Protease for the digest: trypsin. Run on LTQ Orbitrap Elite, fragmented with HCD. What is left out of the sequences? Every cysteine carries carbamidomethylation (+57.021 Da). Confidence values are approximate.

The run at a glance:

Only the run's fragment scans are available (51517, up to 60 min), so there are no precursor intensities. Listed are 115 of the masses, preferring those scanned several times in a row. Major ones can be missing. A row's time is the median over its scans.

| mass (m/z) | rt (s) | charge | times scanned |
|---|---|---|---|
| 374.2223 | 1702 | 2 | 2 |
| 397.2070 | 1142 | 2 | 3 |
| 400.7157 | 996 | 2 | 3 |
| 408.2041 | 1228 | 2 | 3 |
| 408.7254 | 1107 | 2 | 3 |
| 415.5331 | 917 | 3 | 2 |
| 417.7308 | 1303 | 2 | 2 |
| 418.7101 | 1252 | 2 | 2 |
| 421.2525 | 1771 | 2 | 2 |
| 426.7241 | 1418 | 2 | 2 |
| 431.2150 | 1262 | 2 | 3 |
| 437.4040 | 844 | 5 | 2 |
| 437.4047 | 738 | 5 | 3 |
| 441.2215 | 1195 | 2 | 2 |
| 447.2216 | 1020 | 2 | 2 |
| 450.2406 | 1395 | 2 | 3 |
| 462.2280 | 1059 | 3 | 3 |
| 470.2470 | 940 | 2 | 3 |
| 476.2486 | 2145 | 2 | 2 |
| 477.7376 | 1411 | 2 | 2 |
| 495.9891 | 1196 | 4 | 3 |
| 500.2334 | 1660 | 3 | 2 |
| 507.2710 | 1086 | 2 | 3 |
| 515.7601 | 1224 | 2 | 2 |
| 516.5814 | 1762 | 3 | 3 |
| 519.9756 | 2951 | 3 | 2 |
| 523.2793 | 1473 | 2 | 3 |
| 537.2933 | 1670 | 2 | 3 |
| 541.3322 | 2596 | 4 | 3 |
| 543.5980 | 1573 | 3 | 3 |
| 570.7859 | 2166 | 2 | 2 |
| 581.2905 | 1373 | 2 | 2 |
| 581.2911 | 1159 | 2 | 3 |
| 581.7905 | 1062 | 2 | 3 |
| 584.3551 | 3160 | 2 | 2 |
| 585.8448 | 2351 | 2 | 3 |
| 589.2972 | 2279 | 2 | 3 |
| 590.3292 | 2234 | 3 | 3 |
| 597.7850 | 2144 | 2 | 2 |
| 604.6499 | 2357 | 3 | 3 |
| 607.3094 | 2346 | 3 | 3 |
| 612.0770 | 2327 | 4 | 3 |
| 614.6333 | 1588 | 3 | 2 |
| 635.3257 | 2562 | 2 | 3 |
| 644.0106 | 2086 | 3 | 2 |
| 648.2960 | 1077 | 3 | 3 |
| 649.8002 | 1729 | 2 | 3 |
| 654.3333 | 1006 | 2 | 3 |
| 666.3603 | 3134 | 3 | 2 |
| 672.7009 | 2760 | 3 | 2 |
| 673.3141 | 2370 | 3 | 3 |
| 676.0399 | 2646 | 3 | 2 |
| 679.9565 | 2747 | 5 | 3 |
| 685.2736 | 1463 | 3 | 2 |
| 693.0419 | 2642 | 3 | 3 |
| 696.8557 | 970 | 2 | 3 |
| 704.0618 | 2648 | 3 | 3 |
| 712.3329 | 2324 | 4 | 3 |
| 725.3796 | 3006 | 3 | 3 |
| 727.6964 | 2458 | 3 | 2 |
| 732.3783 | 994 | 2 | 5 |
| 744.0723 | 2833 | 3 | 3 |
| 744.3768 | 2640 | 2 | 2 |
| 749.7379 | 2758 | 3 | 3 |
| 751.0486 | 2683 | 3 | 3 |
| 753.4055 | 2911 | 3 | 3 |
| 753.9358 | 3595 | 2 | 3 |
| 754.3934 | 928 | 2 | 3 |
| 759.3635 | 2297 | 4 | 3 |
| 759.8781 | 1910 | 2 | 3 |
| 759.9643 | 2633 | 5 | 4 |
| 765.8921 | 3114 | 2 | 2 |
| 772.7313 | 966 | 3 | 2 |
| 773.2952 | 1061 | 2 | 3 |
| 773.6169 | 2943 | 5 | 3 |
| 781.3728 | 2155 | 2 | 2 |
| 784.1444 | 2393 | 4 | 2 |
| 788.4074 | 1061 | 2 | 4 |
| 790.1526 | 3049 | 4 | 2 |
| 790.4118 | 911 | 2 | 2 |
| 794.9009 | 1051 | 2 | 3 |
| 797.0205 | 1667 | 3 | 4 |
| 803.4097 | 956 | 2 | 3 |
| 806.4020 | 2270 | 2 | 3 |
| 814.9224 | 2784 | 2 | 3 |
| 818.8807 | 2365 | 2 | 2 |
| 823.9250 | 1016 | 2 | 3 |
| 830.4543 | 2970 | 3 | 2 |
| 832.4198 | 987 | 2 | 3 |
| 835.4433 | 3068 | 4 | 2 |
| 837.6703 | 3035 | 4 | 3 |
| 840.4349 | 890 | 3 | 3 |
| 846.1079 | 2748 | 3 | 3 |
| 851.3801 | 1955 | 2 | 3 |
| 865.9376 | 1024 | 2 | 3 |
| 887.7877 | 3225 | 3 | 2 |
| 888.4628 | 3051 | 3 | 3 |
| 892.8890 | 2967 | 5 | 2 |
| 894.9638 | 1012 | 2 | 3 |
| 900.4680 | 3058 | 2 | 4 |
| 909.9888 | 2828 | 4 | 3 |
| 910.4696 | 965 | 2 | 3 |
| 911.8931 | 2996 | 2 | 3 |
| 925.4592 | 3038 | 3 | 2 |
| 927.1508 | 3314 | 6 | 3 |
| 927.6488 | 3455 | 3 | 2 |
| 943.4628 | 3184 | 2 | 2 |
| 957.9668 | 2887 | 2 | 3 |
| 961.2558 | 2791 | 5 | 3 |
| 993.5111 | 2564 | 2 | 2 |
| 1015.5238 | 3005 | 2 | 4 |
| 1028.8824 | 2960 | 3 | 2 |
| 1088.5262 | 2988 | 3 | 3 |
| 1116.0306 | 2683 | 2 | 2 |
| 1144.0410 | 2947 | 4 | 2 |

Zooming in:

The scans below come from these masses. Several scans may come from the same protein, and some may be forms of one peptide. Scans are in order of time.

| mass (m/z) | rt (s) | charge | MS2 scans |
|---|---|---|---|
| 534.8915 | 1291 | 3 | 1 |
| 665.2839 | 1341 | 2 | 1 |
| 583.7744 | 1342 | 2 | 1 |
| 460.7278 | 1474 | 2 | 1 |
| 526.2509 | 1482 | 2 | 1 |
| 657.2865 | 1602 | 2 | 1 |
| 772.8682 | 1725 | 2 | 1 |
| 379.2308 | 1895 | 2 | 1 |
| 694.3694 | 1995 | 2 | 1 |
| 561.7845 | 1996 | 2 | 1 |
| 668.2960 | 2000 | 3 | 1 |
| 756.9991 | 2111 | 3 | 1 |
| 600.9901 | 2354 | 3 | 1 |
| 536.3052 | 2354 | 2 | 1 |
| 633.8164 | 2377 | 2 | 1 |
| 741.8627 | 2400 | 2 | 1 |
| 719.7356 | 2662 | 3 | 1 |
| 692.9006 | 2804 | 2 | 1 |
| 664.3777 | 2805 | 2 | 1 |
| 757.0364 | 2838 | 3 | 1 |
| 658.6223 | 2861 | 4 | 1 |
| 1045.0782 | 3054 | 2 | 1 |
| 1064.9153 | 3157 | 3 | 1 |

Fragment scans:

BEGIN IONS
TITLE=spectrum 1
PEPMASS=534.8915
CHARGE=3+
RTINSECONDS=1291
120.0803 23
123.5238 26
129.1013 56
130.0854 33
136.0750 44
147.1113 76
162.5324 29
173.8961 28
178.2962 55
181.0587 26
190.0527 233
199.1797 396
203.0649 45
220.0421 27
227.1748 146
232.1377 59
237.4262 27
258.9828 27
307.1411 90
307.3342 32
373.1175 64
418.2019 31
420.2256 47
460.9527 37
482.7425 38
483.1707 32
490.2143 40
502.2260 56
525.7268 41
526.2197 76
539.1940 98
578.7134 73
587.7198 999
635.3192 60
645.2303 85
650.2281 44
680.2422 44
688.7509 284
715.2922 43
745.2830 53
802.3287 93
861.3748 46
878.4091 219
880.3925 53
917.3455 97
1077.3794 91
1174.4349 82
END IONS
Match: IISDPCDSCHGEGR, near certain
Annotated peaks:
ion	m/z
y2	232.14
y4	418.20
y6	715.29
y7	802.33
y8	917.35
y9	1077.38
y9²⁺	539.19
y10	1174.43
y10²⁺	587.72
y11²⁺	645.23
y12²⁺	688.75
y13²⁺	745.28
b2	227.17
y10-H2O²⁺	578.71
y12-NH3²⁺	680.24
a2	199.18
internal SD	203.06
internal DPC	373.12

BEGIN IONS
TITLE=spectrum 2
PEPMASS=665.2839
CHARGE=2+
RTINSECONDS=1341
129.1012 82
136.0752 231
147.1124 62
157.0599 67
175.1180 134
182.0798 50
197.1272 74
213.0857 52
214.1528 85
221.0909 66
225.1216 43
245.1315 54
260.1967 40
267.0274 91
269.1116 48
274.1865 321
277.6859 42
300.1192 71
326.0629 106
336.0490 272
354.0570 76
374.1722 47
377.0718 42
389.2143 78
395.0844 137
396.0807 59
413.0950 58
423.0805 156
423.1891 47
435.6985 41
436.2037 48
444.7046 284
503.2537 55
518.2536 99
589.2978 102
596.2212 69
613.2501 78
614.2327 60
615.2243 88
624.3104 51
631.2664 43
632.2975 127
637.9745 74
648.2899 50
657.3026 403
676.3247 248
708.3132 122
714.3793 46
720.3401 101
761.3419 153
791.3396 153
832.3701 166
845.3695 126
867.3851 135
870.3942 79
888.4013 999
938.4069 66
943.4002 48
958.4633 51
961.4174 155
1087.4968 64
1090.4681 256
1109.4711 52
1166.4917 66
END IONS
Match: YGGNAM(+15.99)ESDELK, very likely
Annotated peaks:
ion	m/z
y1	147.11
y2	260.20
y6	720.34
y7	867.39
y8	938.41
y10	1109.47
y11	1166.49
b2	221.09
y1-H2O	129.10
Imm-Y	136.08

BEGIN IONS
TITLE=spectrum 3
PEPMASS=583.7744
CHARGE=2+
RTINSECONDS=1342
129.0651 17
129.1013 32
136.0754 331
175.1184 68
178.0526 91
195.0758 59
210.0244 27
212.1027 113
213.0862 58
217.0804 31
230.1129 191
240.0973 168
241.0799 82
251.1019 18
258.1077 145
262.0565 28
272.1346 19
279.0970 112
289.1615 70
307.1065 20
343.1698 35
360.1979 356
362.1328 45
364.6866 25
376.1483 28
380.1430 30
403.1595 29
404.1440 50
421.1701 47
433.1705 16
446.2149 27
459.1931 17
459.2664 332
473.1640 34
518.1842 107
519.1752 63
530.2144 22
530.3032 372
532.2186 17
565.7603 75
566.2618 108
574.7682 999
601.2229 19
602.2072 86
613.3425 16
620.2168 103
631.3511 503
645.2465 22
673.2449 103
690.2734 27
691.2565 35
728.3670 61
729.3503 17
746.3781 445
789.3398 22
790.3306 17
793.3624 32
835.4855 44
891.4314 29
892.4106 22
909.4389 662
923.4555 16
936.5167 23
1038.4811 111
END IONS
Match: QEYDTAVANR, near certain
Annotated peaks:
ion	m/z
y1	175.12
y2	289.16
y3	360.20
y4	459.27
y5	530.30
y6	631.35
y7	746.38
y8	909.44
y9	1038.48
b2	258.11
b3	421.17
y2-NH3	272.13
y3-NH3	343.17
y6-H2O	613.34
y7-H2O	728.37
y7-NH3	729.35
y7-H2O²⁺	364.69
y8-H2O	891.43
y8-NH3	892.41
y8-H2O²⁺	446.21
b2-H2O	240.10
b2-NH3	241.08
b3-H2O	403.16
b3-NH3	404.14
b4-H2O	518.18
b4-NH3	519.18
b5-NH3	620.22
b6-H2O	690.27
b6-NH3	691.26
b7-H2O	789.34
b7-NH3	790.33
a2	230.11
precursor-H2O²⁺	574.77
internal DT	217.08
internal YD-CO	251.10
internal YD	279.10
internal YDT-H2O	362.13
internal YDT	380.14
Imm-Y	136.08

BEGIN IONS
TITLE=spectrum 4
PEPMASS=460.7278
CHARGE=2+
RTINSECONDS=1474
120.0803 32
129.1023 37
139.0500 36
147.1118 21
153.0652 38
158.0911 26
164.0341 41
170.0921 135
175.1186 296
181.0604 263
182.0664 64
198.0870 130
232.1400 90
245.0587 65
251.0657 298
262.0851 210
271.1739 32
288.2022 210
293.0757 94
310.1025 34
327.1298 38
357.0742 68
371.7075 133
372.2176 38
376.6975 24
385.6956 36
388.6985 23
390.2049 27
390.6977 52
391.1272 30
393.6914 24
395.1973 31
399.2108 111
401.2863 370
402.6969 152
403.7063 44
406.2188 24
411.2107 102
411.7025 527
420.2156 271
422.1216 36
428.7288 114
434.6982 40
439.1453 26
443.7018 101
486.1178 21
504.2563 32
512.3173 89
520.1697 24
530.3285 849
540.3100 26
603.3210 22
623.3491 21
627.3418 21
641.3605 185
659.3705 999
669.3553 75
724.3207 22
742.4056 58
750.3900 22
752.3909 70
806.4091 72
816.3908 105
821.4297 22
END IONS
Match: NM(+15.99)EELIR, near certain
Annotated peaks:
ion	m/z
y1	175.12
y2	288.20
y3	401.29
y4	530.33
y5	659.37
y6	806.41
y6²⁺	403.71
b2	262.09
b3	391.13
b4	520.17
y1-NH3	158.09
y2-NH3	271.17
y4-H2O	512.32
y5-H2O	641.36
y6-CH4SO	742.41
y6-CH4SO²⁺	371.71
y6-NH3²⁺	395.20
b2-CH4SO	198.09
b2-NH3	245.06
b3-CH4SO	327.13
precursor-CH4SO²⁺	428.73

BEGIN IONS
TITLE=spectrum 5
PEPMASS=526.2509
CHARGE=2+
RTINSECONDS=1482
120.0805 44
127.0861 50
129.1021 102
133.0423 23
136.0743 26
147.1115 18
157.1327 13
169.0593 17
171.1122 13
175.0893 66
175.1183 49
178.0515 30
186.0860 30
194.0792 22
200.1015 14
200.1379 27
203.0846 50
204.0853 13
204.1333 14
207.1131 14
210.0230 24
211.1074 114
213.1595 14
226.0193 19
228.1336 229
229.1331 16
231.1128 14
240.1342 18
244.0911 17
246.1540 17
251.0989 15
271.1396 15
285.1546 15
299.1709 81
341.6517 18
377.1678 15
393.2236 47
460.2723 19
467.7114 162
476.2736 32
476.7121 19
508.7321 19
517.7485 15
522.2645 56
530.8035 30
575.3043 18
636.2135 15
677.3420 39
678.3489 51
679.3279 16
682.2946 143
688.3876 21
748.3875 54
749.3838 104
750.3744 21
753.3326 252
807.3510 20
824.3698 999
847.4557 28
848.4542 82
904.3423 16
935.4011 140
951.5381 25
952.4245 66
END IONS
Match: VQAACEFAR, near certain
Annotated peaks:
ion	m/z
y1	175.12
y2	246.15
y3	393.22
y4	522.26
y5	682.29
y5²⁺	341.65
y6	753.33
y6²⁺	377.17
y7	824.37
y8	952.42
y8²⁺	476.71
b2	228.13
b3	299.17
y7-NH3	807.35
y8-NH3	935.40
y8-H2O²⁺	467.71
b2-NH3	211.11
a2	200.14
internal QA	200.10
internal QAA	271.14
Imm-F	120.08
Imm-C(cam)	133.04

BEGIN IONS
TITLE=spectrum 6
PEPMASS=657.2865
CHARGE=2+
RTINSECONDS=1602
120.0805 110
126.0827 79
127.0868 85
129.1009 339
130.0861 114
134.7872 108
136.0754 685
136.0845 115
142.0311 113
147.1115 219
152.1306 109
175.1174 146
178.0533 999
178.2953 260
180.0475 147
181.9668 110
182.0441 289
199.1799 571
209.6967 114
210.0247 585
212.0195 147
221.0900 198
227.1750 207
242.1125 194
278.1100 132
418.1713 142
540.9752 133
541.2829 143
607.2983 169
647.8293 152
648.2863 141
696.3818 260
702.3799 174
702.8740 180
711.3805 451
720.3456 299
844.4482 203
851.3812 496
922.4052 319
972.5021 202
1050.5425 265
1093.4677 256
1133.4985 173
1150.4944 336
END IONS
Compared with scan 2, this peptide measures about 15.99 Da lighter. Shared peaks include that scan's b2, y1 and y6. Shifted by that mass: scan 2's y7 to 851.38, y8 to 922.41, y10 to 1093.47, y11 to 1150.49.
Match: YGGNAMESDELK, near certain
Annotated peaks:
ion	m/z
y1	147.11
y6	720.35
y7	851.38
y8	922.41
y10	1093.47
y11	1150.49
b2	221.09
b3	278.11
y1-H2O	129.10
y1-NH3	130.09
precursor-H2O²⁺	648.29
Imm-Y	136.08

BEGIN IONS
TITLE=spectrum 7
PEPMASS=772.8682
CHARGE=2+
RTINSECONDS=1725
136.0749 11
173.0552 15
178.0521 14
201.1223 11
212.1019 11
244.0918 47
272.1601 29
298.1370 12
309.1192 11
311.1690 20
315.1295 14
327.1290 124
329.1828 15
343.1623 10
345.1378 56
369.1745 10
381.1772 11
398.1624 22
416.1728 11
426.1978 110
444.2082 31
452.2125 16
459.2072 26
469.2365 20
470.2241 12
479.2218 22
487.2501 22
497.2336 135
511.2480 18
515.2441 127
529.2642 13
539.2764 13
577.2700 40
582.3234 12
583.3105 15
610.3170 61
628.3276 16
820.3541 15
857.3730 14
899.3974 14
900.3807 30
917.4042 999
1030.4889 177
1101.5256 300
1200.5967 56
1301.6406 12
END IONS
Match: DGATVAIPNEGSNSGR, near certain
Annotated peaks:
ion	m/z
y6	577.27
y8	820.35
y9	917.40
y9²⁺	459.21
y10	1030.49
y11	1101.53
y12	1200.60
y13	1301.64
b2	173.06
b3	244.09
b4	345.14
b5	444.21
b6	515.24
b7	628.33
y9-H2O	899.40
y9-NH3	900.38
b4-H2O	327.13
b5-H2O	426.20
b6-H2O	497.23
b7-H2O	610.32
a6	487.25
internal TV	201.12
internal PN	212.10
internal ATV	272.16
internal GATV	329.18

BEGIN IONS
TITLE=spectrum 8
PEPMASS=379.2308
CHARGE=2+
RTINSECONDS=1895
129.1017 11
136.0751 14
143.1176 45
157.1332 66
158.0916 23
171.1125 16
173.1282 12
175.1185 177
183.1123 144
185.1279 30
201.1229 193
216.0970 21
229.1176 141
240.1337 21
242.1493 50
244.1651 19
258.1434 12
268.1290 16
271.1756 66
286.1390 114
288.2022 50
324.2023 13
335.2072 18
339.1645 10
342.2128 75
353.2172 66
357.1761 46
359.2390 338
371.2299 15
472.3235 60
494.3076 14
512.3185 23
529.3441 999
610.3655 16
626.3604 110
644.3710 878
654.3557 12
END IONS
Match: LDGIAIR, near certain
Annotated peaks:
ion	m/z
y1	175.12
y2	288.20
y3	359.24
y4	472.32
y5	529.34
y6	644.37
b2	229.12
b3	286.14
y1-NH3	158.09
y2-NH3	271.18
y3-NH3	342.21
y5-NH3	512.32
y6-H2O	626.36
b3-H2O	268.13
a2	201.12
a3	258.14
internal GI-CO	143.12
internal IA-CO	157.13
internal GI	171.11
internal IA	185.13
internal GIA	242.15
internal DGIA	357.18

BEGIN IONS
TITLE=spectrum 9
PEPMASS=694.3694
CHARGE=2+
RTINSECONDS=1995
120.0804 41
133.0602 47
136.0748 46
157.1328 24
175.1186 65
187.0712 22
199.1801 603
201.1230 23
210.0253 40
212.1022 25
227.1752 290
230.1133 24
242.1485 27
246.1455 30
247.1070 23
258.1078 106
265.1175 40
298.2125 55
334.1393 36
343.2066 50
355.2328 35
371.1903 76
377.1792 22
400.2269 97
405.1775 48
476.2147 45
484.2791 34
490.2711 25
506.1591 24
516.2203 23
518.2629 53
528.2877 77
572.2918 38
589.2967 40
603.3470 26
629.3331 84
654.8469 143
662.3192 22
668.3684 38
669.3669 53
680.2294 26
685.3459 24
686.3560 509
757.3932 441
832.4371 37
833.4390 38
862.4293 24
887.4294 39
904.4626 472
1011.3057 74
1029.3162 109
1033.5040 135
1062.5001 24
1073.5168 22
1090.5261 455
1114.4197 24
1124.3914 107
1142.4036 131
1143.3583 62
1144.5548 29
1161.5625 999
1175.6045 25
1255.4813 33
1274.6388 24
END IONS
Match: LIAGEFAGTQGPAR, near certain
Annotated peaks:
ion	m/z
y1	175.12
y3	343.21
y4	400.23
y5	528.29
y6	629.33
y7	686.36
y8	757.39
y9	904.46
y10	1033.50
y11	1090.53
y12	1161.56
y13	1274.64
b2	227.18
b3	298.21
b4	355.23
b5	484.28
y9-NH3	887.43
a2	199.18
internal GE	187.07
internal TQ-H2O	212.10
internal TQ	230.11
internal IAG	242.15
internal AGE	258.11
internal GEF	334.14
internal IAGE	371.19
internal FAGT	377.18
internal AGEF	405.18
Imm-F	120.08

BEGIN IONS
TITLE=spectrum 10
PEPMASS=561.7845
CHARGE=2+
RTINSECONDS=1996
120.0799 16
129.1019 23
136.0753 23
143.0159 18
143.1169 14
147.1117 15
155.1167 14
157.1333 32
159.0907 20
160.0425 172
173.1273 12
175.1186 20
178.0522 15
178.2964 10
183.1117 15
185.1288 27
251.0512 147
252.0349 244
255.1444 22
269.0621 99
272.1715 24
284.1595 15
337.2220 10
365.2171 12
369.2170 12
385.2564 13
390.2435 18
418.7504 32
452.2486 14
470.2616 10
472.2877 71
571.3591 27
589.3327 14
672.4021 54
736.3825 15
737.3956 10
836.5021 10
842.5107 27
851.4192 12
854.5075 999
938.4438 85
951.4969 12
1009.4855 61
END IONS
Match: IASDEEFALK, very likely
Annotated peaks:
ion	m/z
y1	147.11
y6	736.38
y7	851.42
y8	938.44
y9	1009.49
b2	185.13
y1-H2O	129.10
y5-H2O	589.33
a2	157.13
Imm-F	120.08

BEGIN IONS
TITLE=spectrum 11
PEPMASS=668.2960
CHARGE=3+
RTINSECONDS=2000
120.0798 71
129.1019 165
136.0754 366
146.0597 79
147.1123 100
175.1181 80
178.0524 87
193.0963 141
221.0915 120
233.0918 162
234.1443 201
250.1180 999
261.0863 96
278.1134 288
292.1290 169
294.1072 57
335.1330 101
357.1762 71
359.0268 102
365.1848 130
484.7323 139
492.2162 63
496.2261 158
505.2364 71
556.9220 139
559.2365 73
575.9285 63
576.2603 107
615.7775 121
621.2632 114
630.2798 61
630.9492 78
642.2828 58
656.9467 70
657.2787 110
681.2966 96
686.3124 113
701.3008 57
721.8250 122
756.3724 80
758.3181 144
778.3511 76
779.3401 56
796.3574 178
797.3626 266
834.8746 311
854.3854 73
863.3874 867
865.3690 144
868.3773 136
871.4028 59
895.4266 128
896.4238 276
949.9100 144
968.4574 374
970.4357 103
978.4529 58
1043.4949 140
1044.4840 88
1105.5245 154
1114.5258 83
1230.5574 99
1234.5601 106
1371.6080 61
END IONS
Match: NYGPEAHEHPDFIMMSK, near certain
Annotated peaks:
ion	m/z
y1	147.11
y2	234.14
y3	365.18
y4	496.23
y6	756.37
y7	871.40
y8	968.46
y8²⁺	484.73
y9	1105.52
y10	1234.56
y11	1371.61
y11²⁺	686.31
y12²⁺	721.83
y14²⁺	834.87
y14³⁺	556.92
y15²⁺	863.39
y15³⁺	575.93
y16³⁺	630.28
b2	278.11
b3	335.13
y1-H2O	129.10
y7-NH3	854.39
b2-NH3	261.09
a2	250.12
internal PEAHEH	701.30
Imm-F	120.08
Imm-Y	136.08
y15³⁺ iso1	576.26
Probably co-isolated: GYAFVQYSNER [z=2] - y1 175.12, b2 221.09, b3 292.13, y4 505.24, y6 796.36, y7 895.43

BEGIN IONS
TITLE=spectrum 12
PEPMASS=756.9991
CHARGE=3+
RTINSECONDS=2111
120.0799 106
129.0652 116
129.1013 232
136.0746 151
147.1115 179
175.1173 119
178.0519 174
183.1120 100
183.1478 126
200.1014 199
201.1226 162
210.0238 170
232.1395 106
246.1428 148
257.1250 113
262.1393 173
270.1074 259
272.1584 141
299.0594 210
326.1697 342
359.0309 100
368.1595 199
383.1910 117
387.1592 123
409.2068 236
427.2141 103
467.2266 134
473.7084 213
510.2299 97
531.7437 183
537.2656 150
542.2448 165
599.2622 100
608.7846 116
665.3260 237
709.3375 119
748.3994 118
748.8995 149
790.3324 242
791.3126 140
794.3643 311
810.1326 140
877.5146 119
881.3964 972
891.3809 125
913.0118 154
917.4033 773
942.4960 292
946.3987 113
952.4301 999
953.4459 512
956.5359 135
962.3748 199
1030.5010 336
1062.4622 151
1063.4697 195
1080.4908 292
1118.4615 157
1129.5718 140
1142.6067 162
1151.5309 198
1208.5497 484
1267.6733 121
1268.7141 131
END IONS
Match: GDPLDTDTM(+15.99)VGAQASEQQFDK, near certain
Annotated peaks:
ion	m/z
y1	147.11
y2	262.14
y3	409.21
y4	537.27
y5	665.33
y6	794.36
y7	881.40
y8	952.43
y9	1080.49
y10	1151.53
y11	1208.55
b3	270.11
b4	383.19
b6	599.26
b9	962.37
b11	1118.46
y1-H2O	129.10
y9-NH3	1063.47
y9-H2O²⁺	531.74
internal GA	129.07
internal AQ	200.10
internal QQ	257.13
internal DPL	326.17
internal PLDT	427.21
internal PLDTD	542.24
Imm-F	120.08

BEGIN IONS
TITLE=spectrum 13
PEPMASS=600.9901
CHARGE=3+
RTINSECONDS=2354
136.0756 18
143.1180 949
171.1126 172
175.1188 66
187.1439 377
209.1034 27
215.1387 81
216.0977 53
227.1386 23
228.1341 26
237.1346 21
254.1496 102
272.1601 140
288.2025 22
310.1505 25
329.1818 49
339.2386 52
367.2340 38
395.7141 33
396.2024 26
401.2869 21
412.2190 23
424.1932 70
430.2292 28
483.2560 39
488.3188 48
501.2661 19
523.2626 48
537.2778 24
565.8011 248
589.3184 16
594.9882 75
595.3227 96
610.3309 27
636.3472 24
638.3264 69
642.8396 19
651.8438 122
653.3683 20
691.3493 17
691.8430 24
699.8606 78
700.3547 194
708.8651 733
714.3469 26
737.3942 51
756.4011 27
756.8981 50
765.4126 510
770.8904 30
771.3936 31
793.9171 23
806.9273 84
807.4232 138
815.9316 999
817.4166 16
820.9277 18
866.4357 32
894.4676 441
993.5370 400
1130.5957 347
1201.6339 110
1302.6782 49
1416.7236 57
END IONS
Match: GITINTAHVEYNSLIR, near certain
Annotated peaks:
ion	m/z
y1	175.12
y2	288.20
y3	401.29
y4	488.32
y7	894.47
y8	993.54
y9	1130.60
y9²⁺	565.80
y10	1201.63
y11	1302.68
y11²⁺	651.84
y12	1416.72
y12²⁺	708.87
y14²⁺	815.93
b2	171.11
b3	272.16
y11-H2O²⁺	642.84
y12-H2O²⁺	699.86
y12-NH3²⁺	700.35
y13-H2O²⁺	756.40
y13-NH3²⁺	756.90
y14-H2O²⁺	806.93
y14-NH3²⁺	807.42
b3-H2O	254.15
b4-H2O	367.23
b8-H2O²⁺	395.71
b8-NH3²⁺	396.20
b13-H2O²⁺	691.84
a2	143.12
precursor-H2O³⁺	594.99
internal IT-CO	187.14
internal AH	209.10
internal IT	215.14
internal NT	216.10
internal IN	228.13
internal HV	237.13
internal TAH	310.15
internal TIN	329.18
internal NTAH	424.19
internal TINT	430.23
Imm-Y	136.08
precursor-H2O³⁺ iso1	595.32

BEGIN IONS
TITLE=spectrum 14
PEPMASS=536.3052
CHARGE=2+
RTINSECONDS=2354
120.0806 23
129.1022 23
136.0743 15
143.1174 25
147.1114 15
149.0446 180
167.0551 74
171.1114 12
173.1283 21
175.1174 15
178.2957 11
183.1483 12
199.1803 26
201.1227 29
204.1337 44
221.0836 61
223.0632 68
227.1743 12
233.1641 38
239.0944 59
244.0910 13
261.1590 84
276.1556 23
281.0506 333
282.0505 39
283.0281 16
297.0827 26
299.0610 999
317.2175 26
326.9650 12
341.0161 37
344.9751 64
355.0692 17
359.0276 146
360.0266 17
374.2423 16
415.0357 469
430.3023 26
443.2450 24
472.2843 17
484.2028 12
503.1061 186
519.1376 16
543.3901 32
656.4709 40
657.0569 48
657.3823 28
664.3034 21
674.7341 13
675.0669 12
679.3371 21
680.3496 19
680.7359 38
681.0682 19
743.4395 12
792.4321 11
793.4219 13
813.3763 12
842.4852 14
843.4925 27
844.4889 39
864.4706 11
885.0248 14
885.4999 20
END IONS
Match: GDNELILIGK, very likely
Annotated peaks:
ion	m/z
y1	147.11
y2	204.13
y3	317.22
y4	430.30
y5	543.39
y6	656.47
y1-H2O	129.10

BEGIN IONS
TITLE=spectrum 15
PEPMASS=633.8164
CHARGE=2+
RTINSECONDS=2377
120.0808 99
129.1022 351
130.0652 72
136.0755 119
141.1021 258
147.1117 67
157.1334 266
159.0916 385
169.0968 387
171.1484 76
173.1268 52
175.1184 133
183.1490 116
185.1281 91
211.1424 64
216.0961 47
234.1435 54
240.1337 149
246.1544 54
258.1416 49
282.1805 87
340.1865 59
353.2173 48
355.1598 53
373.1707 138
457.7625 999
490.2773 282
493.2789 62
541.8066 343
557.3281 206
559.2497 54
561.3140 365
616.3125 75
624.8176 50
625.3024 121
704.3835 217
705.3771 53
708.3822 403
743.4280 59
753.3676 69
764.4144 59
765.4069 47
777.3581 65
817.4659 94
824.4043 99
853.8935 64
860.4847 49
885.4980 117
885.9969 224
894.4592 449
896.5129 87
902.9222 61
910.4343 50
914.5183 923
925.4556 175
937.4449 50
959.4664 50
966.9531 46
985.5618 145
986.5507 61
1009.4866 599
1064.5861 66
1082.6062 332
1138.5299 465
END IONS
Match: KEDWFAPAFR, near certain
Annotated peaks:
ion	m/z
y1	175.12
y4	490.28
y5	561.31
y6	708.38
y7	894.46
y8	1009.49
y9	1138.53
b2	258.14
b3	373.17
b4	559.25
b6	777.36
b2-H2O	240.13
b3-H2O	355.16
precursor-NH3²⁺	625.30
Imm-F	120.08
Imm-W	159.09

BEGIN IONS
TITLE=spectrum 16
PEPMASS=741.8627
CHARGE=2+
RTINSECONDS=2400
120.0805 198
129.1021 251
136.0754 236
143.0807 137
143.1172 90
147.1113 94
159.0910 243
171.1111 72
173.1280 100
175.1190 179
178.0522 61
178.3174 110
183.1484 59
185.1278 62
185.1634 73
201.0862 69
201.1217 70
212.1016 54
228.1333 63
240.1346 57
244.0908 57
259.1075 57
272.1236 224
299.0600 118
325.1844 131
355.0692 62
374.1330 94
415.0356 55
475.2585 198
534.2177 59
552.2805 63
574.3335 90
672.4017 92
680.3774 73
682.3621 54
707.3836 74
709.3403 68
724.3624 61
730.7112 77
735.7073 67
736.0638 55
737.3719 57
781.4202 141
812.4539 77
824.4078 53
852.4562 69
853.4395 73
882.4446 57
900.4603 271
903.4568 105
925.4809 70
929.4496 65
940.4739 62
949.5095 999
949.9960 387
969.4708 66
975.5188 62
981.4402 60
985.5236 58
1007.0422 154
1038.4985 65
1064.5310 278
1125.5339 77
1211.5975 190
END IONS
Match: AAEFDPATSTAVFR, near certain
Annotated peaks:
ion	m/z
y1	175.12
y6	680.38
y7	781.42
y8	852.46
y9	949.51
y9²⁺	475.26
y10	1064.53
y11	1211.60
b2	143.08
b3	272.12
b5	534.22
Imm-F	120.08

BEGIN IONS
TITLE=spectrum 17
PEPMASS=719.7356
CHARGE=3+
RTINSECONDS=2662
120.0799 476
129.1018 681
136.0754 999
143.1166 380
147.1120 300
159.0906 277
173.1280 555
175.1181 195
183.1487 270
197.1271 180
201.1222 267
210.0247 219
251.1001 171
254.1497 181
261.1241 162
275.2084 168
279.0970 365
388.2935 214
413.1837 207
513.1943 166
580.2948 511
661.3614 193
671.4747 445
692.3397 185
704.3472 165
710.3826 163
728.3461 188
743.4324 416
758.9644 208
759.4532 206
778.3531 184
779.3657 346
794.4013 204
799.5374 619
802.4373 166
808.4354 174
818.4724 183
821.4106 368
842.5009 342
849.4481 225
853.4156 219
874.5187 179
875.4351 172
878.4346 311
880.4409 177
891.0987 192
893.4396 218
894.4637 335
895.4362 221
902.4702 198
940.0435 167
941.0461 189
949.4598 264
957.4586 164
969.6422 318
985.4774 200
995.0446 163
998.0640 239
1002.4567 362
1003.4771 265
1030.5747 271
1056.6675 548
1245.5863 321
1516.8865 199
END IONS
Match: YDFSKPYTVSGIQALVLKK, near certain
Annotated peaks:
ion	m/z
y1	147.11
y2	275.21
y3	388.29
y6	671.47
y7	799.54
y9	969.64
y10	1056.67
y14	1516.89
y14²⁺	758.96
y17²⁺	940.04
b2	279.10
b4	513.19
b8	1002.46
b11	1245.59
y1-H2O	129.10
a2	251.10
Imm-F	120.08
Imm-Y	136.08

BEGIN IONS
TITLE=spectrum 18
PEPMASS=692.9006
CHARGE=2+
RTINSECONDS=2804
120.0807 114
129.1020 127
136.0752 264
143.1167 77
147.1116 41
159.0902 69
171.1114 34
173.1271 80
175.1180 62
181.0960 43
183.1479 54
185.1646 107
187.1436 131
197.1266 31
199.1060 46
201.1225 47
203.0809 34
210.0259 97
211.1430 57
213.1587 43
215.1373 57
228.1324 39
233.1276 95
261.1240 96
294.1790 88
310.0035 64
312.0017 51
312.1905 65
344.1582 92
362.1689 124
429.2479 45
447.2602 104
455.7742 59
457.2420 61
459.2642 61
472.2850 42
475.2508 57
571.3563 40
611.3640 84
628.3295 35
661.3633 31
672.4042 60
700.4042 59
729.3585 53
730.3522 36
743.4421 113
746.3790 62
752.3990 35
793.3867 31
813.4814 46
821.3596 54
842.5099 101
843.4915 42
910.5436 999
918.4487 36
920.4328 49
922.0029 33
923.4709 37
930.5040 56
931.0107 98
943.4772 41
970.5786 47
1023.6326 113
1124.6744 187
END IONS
Match: YPTLPIQIGGGIR, near certain
Annotated peaks:
ion	m/z
y1	175.12
y5	459.26
y7	700.40
y8	813.48
y9	910.54
y9²⁺	455.77
y10	1023.63
y11	1124.67
y12²⁺	611.36
b2	261.12
b3	362.17
b4	475.25
y9-NH3²⁺	447.26
b3-H2O	344.16
b4-H2O	457.24
a2	233.13
internal IG-CO	143.12
internal IG	171.11
internal PT-H2O	181.10
internal LP-CO	183.15
internal TL-CO	187.14
internal TL-H2O	197.13
internal PT	199.11
internal LP	211.14
internal TL	215.14
internal IGG	228.13
internal PTL-H2O	294.18
internal PTL	312.19
Imm-Y	136.08

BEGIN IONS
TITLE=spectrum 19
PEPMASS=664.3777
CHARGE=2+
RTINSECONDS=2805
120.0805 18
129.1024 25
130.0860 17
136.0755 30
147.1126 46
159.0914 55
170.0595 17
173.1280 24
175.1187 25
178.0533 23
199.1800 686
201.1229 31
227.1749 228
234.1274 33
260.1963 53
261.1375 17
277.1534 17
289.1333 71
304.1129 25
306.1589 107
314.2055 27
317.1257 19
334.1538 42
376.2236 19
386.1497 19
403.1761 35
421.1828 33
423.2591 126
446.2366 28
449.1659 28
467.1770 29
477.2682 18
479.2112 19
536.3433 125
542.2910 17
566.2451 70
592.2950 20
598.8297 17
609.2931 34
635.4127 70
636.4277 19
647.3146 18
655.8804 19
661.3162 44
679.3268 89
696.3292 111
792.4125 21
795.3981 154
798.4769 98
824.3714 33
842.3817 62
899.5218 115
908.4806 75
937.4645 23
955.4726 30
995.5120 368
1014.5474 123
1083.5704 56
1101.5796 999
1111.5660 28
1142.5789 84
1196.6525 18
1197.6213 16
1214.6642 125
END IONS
Match: LLSDTYVLYLK, near certain
Annotated peaks:
ion	m/z
y1	147.11
y2	260.20
y3	423.26
y4	536.34
y5	635.41
y6	798.48
y7	899.52
y8	1014.55
y9	1101.58
y10	1214.66
b2	227.17
b3	314.21
b7	792.41
y1-H2O	129.10
y1-NH3	130.09
y9-H2O	1083.57
y9-H2O²⁺	542.29
y10-H2O	1196.65
y10-H2O²⁺	598.83
a2	199.18
internal LS-CO	173.13
internal LS	201.12
internal LY	277.15
internal SDT	304.11
internal YVL	376.22
internal SDTY	467.18
internal TYVL	477.27
internal DTYV	479.21
Imm-Y	136.08

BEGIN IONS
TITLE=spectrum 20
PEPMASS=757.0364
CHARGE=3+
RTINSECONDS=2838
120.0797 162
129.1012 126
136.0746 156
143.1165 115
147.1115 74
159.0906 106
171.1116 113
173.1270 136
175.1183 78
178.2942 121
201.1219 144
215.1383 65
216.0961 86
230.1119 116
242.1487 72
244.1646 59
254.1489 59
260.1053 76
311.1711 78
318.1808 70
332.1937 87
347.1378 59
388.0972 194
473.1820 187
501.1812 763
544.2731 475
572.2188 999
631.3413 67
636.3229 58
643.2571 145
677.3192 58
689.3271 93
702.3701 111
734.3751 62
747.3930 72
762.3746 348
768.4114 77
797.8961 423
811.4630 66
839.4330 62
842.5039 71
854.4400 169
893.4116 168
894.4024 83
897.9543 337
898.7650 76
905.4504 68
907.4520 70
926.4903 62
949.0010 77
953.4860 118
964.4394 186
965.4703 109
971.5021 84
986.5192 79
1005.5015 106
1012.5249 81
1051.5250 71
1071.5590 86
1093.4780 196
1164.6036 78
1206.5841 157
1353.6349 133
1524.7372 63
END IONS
Match: AGMSQSLAGLFLEAHPDPDNAK, near certain
Annotated peaks:
ion	m/z
y1	147.11
y3	332.19
y5	544.27
y8	893.41
y9	964.44
y10	1093.48
y11	1206.58
y12	1353.63
y12²⁺	677.32
y14²⁺	762.37
y15²⁺	797.90
y16²⁺	854.44
y17²⁺	897.95
y19²⁺	1005.50
b3	260.11
b4	347.14
y1-H2O	129.10
y2-NH3	201.12
y18-NH3²⁺	953.49
internal LAG	242.15
internal GLF	318.18
Imm-F	120.08

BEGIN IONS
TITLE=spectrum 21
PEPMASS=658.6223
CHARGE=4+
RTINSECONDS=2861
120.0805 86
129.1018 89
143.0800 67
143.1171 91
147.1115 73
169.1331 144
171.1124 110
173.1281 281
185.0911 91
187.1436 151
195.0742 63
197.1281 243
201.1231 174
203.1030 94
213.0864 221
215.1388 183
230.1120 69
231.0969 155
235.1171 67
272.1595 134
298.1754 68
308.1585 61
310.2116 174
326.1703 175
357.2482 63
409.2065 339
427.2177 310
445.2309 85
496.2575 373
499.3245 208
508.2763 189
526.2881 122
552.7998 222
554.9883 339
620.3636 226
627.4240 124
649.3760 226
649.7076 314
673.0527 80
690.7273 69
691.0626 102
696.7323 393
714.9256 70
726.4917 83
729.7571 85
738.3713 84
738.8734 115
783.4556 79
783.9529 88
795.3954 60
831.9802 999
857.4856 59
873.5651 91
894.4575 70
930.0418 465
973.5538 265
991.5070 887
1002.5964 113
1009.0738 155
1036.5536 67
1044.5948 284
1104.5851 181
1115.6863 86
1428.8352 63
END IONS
Match: ETITVAASPVPHAEILEFVKPALAK, near certain
Annotated peaks:
ion	m/z
y1	147.11
y5	499.32
y6	627.42
y7	726.49
y8	873.57
y9	1002.60
y10	1115.69
y13	1428.84
y13²⁺	714.93
y14²⁺	783.46
y15²⁺	831.98
y15³⁺	554.99
y17²⁺	930.04
y17³⁺	620.36
y18²⁺	973.55
y18³⁺	649.38
y19²⁺	1009.07
y19³⁺	673.05
y20²⁺	1044.59
y20³⁺	696.73
y21³⁺	729.76
b2	231.10
b4	445.23
y1-H2O	129.10
y2-NH3	201.12
b2-H2O	213.09
b3-H2O	326.17
b4-H2O	427.22
b5-H2O	526.29
a2	203.10
internal AA	143.08
internal VA-CO	143.12
internal PV-CO	169.13
internal VA	171.11
internal SP	185.09
internal TI-CO	187.14
internal PV	197.13
internal TI	215.14
internal AAS	230.11
internal PH	235.12
internal TVA	272.16
Imm-F	120.08
y18³⁺ iso1	649.71
y14²⁺ iso1	783.95

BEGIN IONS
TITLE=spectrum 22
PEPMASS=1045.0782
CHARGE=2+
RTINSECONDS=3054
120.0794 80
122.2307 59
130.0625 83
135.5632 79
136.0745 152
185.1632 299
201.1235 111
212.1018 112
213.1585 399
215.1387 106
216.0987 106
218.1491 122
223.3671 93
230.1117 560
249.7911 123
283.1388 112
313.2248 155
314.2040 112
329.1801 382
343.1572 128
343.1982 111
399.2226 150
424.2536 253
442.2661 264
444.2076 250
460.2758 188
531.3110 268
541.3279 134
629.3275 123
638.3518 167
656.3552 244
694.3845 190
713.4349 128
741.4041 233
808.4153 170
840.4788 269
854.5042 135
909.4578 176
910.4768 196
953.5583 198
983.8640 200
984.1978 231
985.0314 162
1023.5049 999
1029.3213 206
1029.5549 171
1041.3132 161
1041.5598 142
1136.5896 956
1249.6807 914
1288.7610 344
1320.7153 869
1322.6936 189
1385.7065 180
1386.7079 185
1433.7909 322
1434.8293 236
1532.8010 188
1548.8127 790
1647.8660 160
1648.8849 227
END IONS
Match: VLTQVDLALINTNYALEAK, near certain
Annotated peaks:
ion	m/z
y2	218.15
y4	460.28
y5	531.31
y6	694.38
y7	808.42
y8	909.46
y9	1023.50
y10	1136.59
y11	1249.68
y12	1320.72
y13	1433.79
y14	1548.81
y15	1647.87
b2	213.16
b3	314.20
b4	442.27
b5	541.33
b6	656.36
b8	840.48
b9	953.56
y2-NH3	201.12
y3-H2O	329.18
b4-H2O	424.25
b6-H2O	638.35
a2	185.16
internal TQ-H2O	212.10
internal LT	215.14
internal NT	216.10
internal TQ	230.11
internal QVD	343.16
internal LTQ	343.20
internal VDLA	399.22
internal TQVD	444.21
Imm-Y	136.07

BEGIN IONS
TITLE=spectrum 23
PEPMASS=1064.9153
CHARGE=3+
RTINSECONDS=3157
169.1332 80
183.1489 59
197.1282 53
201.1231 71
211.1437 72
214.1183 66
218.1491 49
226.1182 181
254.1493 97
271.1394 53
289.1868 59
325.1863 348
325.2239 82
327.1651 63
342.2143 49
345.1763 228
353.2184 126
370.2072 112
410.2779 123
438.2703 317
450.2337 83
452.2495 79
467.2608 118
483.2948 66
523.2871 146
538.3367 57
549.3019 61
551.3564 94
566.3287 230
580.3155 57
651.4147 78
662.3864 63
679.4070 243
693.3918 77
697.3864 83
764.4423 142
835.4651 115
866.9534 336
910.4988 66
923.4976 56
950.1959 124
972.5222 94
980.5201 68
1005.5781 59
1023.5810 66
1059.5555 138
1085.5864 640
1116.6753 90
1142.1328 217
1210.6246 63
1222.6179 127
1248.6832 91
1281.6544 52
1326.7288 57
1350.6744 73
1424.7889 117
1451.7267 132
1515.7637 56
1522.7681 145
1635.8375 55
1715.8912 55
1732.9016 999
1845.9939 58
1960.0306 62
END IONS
Match: GSVTPVGVNVLPINIPIATQYSHAAGIAYAAK, near certain
Annotated peaks:
ion	m/z
y2	218.15
y3	289.19
y4	452.25
y5	523.29
y7	693.39
y9	835.47
y10	972.52
y11	1059.56
y12	1222.62
y13	1350.67
y14	1451.73
y15	1522.77
y16	1635.84
y17	1732.90
y17²⁺	866.95
y18	1845.99
y18²⁺	923.50
y19	1960.03
y19²⁺	980.52
y21²⁺	1085.59
y22²⁺	1142.13
y24²⁺	1248.68
y26²⁺	1326.73
y28²⁺	1424.79
b4	345.18
b8	697.39
b10	910.50
b11	1023.58
y2-NH3	201.12
b3-H2O	226.12
b4-H2O	327.17
b11-H2O	1005.58
internal PV-CO	169.13
internal LP-CO	183.15
internal PV	197.13
internal LP	211.14
internal VN	214.12
internal PVG	254.15
internal GVN	271.14
internal PIN	325.19
internal PVGV	353.22
internal VGVN	370.21
internal LPIN	438.27
internal PVGVN	467.26
internal PVGVNV	566.33

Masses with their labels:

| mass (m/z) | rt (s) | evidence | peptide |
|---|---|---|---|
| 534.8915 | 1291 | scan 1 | IISDPCDSCHGEGR |
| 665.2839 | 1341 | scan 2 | YGGNAM(+15.99)ESDELK |
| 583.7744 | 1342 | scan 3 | QEYDTAVANR |
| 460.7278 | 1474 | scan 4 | NM(+15.99)EELIR |
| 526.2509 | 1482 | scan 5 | VQAACEFAR |
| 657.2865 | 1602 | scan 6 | YGGNAMESDELK |
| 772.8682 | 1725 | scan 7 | DGATVAIPNEGSNSGR |
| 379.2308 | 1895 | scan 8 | LDGIAIR |
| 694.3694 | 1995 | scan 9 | LIAGEFAGTQGPAR |
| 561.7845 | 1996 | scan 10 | IASDEEFALK |
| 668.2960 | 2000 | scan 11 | NYGPEAHEHPDFIMMSK |
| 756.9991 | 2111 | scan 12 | GDPLDTDTM(+15.99)VGAQASEQQFDK |
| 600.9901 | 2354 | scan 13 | GITINTAHVEYNSLIR |
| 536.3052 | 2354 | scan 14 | GDNELILIGK |
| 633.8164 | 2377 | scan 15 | KEDWFAPAFR |
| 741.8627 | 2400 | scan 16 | AAEFDPATSTAVFR |
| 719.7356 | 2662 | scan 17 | YDFSKPYTVSGIQALVLKK |
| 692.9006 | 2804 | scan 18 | YPTLPIQIGGGIR |
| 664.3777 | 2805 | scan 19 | LLSDTYVLYLK |
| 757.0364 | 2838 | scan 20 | AGMSQSLAGLFLEAHPDPDNAK |
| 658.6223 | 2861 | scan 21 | ETITVAASPVPHAEILEFVKPALAK |
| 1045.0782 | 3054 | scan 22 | VLTQVDLALINTNYALEAK |
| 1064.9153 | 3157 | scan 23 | GSVTPVGVNVLPINIPIATQYSHAAGIAYAAK |